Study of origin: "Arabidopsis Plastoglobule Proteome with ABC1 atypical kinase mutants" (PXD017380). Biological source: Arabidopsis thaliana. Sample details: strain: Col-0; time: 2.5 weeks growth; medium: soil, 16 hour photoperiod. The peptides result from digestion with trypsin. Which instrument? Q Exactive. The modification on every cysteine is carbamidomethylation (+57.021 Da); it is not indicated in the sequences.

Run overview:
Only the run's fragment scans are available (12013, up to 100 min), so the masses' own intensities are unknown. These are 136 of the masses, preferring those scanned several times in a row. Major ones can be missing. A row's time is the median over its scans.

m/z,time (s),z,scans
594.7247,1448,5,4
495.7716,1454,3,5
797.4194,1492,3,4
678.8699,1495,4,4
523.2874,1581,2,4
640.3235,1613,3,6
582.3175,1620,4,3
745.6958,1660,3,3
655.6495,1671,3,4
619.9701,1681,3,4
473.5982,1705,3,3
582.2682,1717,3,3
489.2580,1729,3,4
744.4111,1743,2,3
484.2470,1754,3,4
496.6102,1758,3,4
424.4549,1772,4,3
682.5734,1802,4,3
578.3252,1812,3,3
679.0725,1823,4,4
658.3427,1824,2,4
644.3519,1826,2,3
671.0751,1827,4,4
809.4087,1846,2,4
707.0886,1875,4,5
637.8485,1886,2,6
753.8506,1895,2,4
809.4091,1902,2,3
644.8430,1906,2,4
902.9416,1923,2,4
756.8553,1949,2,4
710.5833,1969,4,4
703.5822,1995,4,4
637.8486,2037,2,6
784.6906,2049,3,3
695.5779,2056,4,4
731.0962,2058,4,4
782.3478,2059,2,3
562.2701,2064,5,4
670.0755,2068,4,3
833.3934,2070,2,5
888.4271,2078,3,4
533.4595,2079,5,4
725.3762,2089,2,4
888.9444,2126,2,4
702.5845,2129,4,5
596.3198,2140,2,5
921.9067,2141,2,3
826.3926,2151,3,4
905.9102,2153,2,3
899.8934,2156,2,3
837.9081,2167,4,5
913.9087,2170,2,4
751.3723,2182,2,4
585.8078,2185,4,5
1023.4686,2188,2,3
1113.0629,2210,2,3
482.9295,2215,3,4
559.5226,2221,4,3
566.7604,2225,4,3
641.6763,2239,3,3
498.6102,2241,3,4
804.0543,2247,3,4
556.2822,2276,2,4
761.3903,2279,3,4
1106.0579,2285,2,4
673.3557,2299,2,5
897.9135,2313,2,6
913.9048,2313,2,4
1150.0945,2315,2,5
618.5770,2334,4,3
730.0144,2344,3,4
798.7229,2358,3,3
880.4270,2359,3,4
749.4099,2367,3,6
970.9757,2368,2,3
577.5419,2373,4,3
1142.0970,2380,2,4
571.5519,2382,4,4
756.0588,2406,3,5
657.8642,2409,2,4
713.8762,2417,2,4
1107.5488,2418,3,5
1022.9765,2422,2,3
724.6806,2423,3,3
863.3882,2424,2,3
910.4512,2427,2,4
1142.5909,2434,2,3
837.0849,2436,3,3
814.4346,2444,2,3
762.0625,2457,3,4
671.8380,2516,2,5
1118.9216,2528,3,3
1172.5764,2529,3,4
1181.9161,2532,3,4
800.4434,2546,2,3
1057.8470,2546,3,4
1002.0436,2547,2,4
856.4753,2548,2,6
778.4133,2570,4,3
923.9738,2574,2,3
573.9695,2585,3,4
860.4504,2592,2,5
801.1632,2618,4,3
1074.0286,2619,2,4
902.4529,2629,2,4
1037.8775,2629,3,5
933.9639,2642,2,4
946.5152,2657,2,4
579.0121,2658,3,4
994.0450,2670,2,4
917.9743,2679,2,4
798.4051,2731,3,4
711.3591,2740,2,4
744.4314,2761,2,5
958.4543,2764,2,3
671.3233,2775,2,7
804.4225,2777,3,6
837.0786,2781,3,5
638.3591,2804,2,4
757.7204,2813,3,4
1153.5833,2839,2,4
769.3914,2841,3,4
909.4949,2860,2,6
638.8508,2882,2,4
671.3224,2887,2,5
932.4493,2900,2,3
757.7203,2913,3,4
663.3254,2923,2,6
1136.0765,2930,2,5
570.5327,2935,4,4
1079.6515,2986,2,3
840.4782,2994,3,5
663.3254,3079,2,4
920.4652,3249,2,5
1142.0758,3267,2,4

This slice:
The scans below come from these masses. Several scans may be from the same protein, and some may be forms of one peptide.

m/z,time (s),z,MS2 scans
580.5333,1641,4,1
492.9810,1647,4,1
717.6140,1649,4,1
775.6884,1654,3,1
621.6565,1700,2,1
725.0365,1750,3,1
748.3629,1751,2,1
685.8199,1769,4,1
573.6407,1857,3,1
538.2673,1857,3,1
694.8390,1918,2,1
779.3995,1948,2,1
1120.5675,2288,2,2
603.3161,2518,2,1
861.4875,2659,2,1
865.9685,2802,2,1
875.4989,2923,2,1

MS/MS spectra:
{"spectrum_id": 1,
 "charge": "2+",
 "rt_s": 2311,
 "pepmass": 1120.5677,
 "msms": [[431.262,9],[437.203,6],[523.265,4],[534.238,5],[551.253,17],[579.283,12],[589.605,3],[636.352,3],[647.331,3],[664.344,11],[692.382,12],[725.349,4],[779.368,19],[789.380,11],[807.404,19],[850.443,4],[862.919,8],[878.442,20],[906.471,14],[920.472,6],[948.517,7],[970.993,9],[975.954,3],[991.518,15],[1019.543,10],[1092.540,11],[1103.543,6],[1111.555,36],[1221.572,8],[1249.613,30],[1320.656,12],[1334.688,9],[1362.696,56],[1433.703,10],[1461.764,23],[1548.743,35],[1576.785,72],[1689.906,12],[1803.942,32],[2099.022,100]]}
Peptide: SYTNLLDLASGNFPVMGRER - favoured, 75%; alternatively none of these - outside chance, 25%
Source protein: Probable alpha,alpha-trehalose-phosphate synthase [UDP-forming] 7 (TPS7, Q9LMI0), if the peptide is right
Annotated peaks: 1111.555 = parent-18^2 | 1548.743 = y14 | 1249.613 = b12 | 807.404 = b7 | 991.518 = b9 | 579.283 = b5 | 1320.656 = y12 | 789.380 = b7-18 | 920.472 = b8

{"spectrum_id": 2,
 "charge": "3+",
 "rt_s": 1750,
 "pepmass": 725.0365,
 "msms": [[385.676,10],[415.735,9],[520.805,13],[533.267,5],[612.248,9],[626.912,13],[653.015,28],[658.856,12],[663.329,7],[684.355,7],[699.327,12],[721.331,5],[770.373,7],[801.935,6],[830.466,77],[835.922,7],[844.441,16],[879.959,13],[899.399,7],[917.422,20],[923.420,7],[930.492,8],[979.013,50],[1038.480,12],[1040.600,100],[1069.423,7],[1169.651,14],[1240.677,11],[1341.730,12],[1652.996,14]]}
Peptide: SEPTASASTTAEPLPTDKLEK - probable, 90%
Source protein: Chromatin structure-remodeling complex protein SYD (SYD, F4IHS2)
Annotated peaks: 1040.600 = y9 | 830.466 = y7 | 979.013 = y19^2 | 653.015 = y19^3 | 844.441 = y16^2 | 1169.651 = y10 | 520.805 = y9^2 | 879.959 = y17^2 | 1341.730 = y12 | 1240.677 = y11 | 415.735 = y7^2 | 930.492 = y18^2 | 684.355 = int PTDKLE | 835.922 = y16-17^2

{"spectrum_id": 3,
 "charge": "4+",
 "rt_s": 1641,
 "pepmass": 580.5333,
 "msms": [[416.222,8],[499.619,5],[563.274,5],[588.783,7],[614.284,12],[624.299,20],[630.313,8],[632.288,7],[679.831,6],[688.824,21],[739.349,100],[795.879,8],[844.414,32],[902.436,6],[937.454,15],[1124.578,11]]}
Peptide: TSGTVADPITEAETDNRKEER - probable, 90%
Source protein: Protein SHORT ROOT IN SALT MEDIUM 1 (RSA1, F4IS91)
Annotated peaks: 739.349 = y12^2 | 844.414 = y14^2 | 688.824 = y11^2 | 624.299 = y10^2 | 937.454 = y16^2 | 614.284 = b7-18 | 795.879 = y13^2 | 416.222 = y6^2 | 632.288 = b7 | 588.783 = y9^2 | 679.831 = y11-18^2 | 563.274 = y14^3

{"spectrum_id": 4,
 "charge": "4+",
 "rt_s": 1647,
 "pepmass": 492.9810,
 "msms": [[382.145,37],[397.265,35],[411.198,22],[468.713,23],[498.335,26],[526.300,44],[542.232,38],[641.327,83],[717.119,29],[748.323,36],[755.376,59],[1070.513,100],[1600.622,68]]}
Peptide: TSM(+15.99)ESPHLSDLNDEHIK - probable, 90%
Source protein: ABC transporter C family member 4 (ABCC4, Q7DM58)
Annotated peaks: 1070.513 = y9 | 641.327 = y5 | 755.376 = y6 | 526.300 = y4 | 542.232 = b10-18^2

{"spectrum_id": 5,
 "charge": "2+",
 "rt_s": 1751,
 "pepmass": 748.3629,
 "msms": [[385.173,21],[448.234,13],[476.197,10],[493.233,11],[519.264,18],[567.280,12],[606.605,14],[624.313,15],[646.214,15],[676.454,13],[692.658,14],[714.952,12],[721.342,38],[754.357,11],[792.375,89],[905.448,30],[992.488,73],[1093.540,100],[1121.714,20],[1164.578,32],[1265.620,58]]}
Peptide: TETATSLASDAEATK - secure, 99%
Source protein: Chromatin structure-remodeling complex protein SYD (SYD, F4IHS2)
Annotated peaks: 1093.540 = y11 | 792.375 = y8 | 992.488 = y10 | 1265.620 = y13 | 721.342 = y7 | 1164.578 = y12 | 905.448 = y9 | 385.173 = b4-18 | 624.313 = y13-18^2 | 448.234 = y4

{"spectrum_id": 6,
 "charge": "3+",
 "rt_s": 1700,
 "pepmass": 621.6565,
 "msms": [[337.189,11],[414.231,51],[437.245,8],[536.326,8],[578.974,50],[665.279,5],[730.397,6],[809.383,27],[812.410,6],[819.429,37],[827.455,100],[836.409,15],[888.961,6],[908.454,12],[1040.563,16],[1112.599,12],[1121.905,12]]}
Peptide: AGPPTAEQAGGVPGHVVYR - probable, 90%
Source protein: hypothetical protein (AT9943_LOCUS17093, A0A7G2F231)
Annotated peaks: 827.455 = y7 | 414.231 = y7^2 | 819.429 = y16^2 | 1040.563 = y10 | 836.409 = b18-17^2 | 337.189 = y5^2 | 536.326 = y4 | 437.245 = y3 | 730.397 = y6

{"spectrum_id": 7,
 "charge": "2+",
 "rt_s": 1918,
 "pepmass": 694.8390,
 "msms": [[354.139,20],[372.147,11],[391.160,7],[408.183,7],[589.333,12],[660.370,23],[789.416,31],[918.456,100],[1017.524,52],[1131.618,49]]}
Peptide: ENQVEEATELAR - probable, 90%
Source protein: Pentatricopeptide repeat-containing protein At3g53700, chloroplastic (MEE40, Q9LFF1)
Annotated peaks: 918.456 = y8 | 1017.524 = y9 | 789.416 = y7 | 660.370 = y6 | 354.139 = b3-18 | 589.333 = y5

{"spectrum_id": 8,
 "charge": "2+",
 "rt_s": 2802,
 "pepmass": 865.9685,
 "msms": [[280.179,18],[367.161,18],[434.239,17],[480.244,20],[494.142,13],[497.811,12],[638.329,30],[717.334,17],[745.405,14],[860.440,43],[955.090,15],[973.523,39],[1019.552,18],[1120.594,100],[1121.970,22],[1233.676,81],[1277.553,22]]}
Peptide: EAPSIIFIDEIDAVAK - probable, 90%
Source protein: ATP-dependent zinc metalloprotease FTSH 7, chloroplastic (FTSH7, Q9SD67) (or a close relative)
Annotated peaks: 1120.594 = y10 | 1233.676 = y11 | 860.440 = y8 | 973.523 = y9 | 480.244 = b5-18 | 367.161 = b4-18 | 745.405 = y7

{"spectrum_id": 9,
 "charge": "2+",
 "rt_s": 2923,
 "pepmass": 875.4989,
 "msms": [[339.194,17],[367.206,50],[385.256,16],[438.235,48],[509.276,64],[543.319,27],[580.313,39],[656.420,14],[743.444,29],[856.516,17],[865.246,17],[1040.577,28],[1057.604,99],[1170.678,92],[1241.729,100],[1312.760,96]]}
Peptide: (-17.03)-QLAAAAALNSLSLGTPIR - secure, 99%
Source protein: SAC3 family protein B (SAC3B, F4JAU2)
Annotated peaks: 1241.729 = y12 | 1057.604 = y10 | 1312.760 = y13 | 1170.678 = y11 | 509.276 = b6 | 438.235 = b5 | 580.313 = b7 | 743.444 = y7 | 1040.577 = y10-17 | 543.319 = y5 | 856.516 = y8 | 385.256 = y3 | 656.420 = y6

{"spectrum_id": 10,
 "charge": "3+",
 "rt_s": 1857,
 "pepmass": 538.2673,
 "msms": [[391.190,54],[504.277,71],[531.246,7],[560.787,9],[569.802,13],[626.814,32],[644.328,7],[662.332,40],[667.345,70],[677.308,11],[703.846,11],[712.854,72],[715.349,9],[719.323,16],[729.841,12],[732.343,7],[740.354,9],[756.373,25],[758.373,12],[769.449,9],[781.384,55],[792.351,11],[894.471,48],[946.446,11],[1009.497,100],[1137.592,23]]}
Peptide: TSTADKDLNYLESR - secure, 99%
Source protein: THO complex subunit 2 (THO2, F4IAT2)
Annotated peaks: 1009.497 = y8 | 712.854 = y12^2 | 504.277 = y4 | 667.345 = y5 | 781.384 = y6 | 391.190 = y3 | 894.471 = y7 | 662.332 = y11^2 | 626.814 = y10^2 | 756.373 = y13^2 | 1137.592 = y9 | 719.323 = b7 | 946.446 = b9 | 703.846 = y12-18^2 | 560.787 = y9-17^2

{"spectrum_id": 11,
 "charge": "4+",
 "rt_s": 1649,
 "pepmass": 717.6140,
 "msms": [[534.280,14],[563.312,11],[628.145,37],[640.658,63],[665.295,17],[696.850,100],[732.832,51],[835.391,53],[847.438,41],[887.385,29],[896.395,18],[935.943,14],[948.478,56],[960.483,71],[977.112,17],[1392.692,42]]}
Peptide: SDVPEHVAIPETTVPKEESTGTSSNKK - uncertain, 60%; alternatively none of these - uncertain, 40%
Source protein: Protein SHORT ROOT IN SALT MEDIUM 1 (RSA1, F4IS91), if the peptide is right
Annotated peaks: 696.850 = y13^2 | 960.483 = y18^2 | 640.658 = y18^3 | 948.478 = b9 | 835.391 = b8 | 1392.692 = y13 | 847.438 = y16^2 | 665.295 = b6 | 563.312 = y5

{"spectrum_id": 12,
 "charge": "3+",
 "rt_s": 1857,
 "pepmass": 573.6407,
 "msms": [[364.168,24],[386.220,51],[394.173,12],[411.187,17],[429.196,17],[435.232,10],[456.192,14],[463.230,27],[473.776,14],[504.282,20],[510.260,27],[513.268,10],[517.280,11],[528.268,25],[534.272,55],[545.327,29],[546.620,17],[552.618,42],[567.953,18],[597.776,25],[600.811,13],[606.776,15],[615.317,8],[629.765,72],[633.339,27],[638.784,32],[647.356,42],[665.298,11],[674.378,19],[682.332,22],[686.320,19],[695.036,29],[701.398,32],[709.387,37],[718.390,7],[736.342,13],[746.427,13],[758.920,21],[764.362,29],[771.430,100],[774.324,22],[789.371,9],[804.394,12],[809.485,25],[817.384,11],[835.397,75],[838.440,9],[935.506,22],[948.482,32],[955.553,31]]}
Peptide: SDVPEHVAIPETTVPK - secure, 99%
Source protein: Protein SHORT ROOT IN SALT MEDIUM 1 (RSA1, F4IS91)
Annotated peaks: 771.430 = y7 | 835.397 = b8 | 534.272 = int PEHVA | 386.220 = y7^2 | 647.356 = int PEHVAI | 709.387 = y13^2 | 948.482 = b9 | 955.553 = y9 | 764.362 = b7 | 545.327 = y5 | 463.230 = int VPEH | 528.268 = int PETTV | 758.920 = y14^2 | 674.378 = y6 | 817.384 = b8-18 | 665.298 = b6

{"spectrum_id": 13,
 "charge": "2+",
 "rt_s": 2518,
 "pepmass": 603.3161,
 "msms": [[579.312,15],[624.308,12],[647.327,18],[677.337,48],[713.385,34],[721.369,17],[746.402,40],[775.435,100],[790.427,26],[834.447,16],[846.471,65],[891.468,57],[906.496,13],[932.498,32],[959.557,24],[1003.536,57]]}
Peptide: DMIAPVVDAFK - probable, 90%
Source protein: THO complex subunit 2 (THO2, F4IAT2)
Annotated peaks: 775.435 = y7 | 846.471 = y8 | 959.557 = y9 | 579.312 = y5

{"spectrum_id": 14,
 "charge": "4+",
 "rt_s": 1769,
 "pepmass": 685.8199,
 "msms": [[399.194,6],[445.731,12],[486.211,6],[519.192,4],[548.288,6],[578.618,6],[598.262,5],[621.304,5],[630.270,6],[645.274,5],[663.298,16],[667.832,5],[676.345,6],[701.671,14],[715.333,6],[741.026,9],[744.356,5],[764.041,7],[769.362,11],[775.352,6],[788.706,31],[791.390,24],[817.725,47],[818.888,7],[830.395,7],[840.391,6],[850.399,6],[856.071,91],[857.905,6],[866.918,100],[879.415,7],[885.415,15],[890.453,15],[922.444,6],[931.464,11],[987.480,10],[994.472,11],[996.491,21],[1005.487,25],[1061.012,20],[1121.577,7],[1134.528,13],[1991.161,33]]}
Peptide: SSDSGSVEMKPTAESLEDVKDENASK - probable, 90%
Source protein: Protein SHORT ROOT IN SALT MEDIUM 1 (RSA1, F4IS91)
Annotated peaks: 866.918 = y16^2 | 856.071 = y24^3 | 817.725 = y23^3 | 788.706 = y22^3 | 1005.487 = y9 | 791.390 = y7 | 996.491 = y18^2 | 1061.012 = y19^2 | 663.298 = y6 | 890.453 = y8 | 1134.528 = y10 | 445.731 = y8^2 | 987.480 = y9-18 | 630.270 = b13-18^2 | 922.444 = y17-17^2 | 857.905 = y16-18^2 | 645.274 = y6-18 | 667.832 = y12^2

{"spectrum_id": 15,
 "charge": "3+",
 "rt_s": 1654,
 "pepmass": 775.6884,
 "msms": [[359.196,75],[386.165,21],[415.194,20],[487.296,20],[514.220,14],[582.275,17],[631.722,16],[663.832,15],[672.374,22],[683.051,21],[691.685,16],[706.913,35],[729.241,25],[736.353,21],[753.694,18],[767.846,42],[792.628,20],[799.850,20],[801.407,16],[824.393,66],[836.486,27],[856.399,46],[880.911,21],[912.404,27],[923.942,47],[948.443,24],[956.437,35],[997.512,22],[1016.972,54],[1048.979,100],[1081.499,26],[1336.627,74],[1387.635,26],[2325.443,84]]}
Peptide: VEDAAQLMDQM(+31.99)IM(+15.99)EGQKPDK - outside chance, 25%; alternatively VEDAAQLM(+15.99)DQMIM(+31.99)EGQKPDK - outside chance, 10%; alternatively none of these - favoured, 65%
Positional isomers that this scan does not fully resolve.
Source protein: Pentatricopeptide repeat-containing protein At3g53700, chloroplastic (MEE40, Q9LFF1), if the peptide is right
Annotated peaks (best match): 1048.979 = y18^2 | 359.196 = y3 | 824.393 = y14-64^2 | 1016.972 = y18-64^2 | 856.399 = y14^2 | 948.443 = y8 | 672.374 = y6 | 799.850 = y13^2 | 415.194 = b4 | 487.296 = y4 | 801.407 = y7

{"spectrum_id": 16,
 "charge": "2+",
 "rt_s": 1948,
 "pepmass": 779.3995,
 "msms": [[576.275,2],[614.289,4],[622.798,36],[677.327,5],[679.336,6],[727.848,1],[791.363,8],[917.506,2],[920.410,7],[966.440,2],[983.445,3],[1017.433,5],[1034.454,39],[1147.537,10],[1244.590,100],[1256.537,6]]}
Peptide: SLIPINENTQADSR - secure, 99%
Source protein: DNA polymerase V family (MSJ1.26, Q9FGF4)
Annotated peaks: 1244.590 = y11 | 1034.454 = y9 | 622.798 = y11^2 | 1147.537 = y10 | 791.363 = y7 | 920.410 = y8 | 679.336 = y12^2 | 677.327 = y6 | 1017.433 = y9-17 | 614.289 = y11-17^2 | 576.275 = y5

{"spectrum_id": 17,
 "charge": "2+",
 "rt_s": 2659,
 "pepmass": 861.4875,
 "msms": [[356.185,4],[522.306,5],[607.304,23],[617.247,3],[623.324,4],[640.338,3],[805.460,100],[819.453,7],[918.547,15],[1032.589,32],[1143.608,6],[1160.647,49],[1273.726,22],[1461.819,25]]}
Peptide: FLSTLQNIPSVSLFR - secure, 99%
Source protein: DNA polymerase V family (MSJ1.26, Q9FGF4)
Annotated peaks: 805.460 = y7 | 1160.647 = y10 | 1032.589 = y9 | 1461.819 = y13 | 1273.726 = y11 | 918.547 = y8 | 522.306 = y4

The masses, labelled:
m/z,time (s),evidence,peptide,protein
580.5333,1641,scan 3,TSGTVADPITEAETDNRKEER,RSA1
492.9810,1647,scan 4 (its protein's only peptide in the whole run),TSM(+15.99)ESPHLSDLNDEHIK,ABCC4 (rests on one peptide)
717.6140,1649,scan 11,SDVPEHVAIPETTVPKEESTGTSSNKK (uncertain),"RSA1, if the peptide is right"
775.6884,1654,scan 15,VEDAAQLMDQM(+31.99)IM(+15.99)EGQKPDK (only a guess),"MEE40, if the peptide is right"
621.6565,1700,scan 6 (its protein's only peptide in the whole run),AGPPTAEQAGGVPGHVVYR,hypothetical protein (A0A7G2F231) (rests on one peptide)
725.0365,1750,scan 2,SEPTASASTTAEPLPTDKLEK,SYD
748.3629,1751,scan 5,TETATSLASDAEATK,SYD
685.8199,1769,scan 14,SSDSGSVEMKPTAESLEDVKDENASK,RSA1
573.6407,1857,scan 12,SDVPEHVAIPETTVPK,RSA1
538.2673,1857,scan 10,TSTADKDLNYLESR,THO2
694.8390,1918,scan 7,ENQVEEATELAR,MEE40
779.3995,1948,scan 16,SLIPINENTQADSR,MSJ1.26
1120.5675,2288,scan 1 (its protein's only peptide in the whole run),SYTNLLDLASGNFPVMGRER (uncertain),"TPS7, if the peptide is right (rests on one peptide)"
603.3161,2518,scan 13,DMIAPVVDAFK,THO2
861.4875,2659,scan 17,FLSTLQNIPSVSLFR,MSJ1.26
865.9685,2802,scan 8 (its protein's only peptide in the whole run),EAPSIIFIDEIDAVAK,FTSH7 (or a close relative) (rests on one peptide)
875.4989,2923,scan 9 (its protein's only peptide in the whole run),(-17.03)-QLAAAAALNSLSLGTPIR,SAC3B (rests on one peptide)

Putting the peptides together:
- Scans 2 and 5: 2 peptides of Chromatin structure-remodeling complex protein SYD (SYD, F4IHS2). These scans cover residues 1564-1578 and 2047-2067 of its 3574 residues.
- Scans 3, 12 and 14: 3 peptides of Protein SHORT ROOT IN SALT MEDIUM 1 (RSA1, F4IS91). These scans cover residues 775-790, 871-896 and 1216-1236 of its 1340 residues. Scan 11 may belong here too.
- Scans 10 and 13: 2 peptides of THO complex subunit 2 (THO2, F4IAT2). These scans cover residues 611-621 and 1374-1387 of its 1823 residues.
- Scans 16 and 17: 2 peptides of DNA polymerase V family (MSJ1.26, Q9FGF4). These scans cover residues 738-752 and 1214-1227 of its 1306 residues.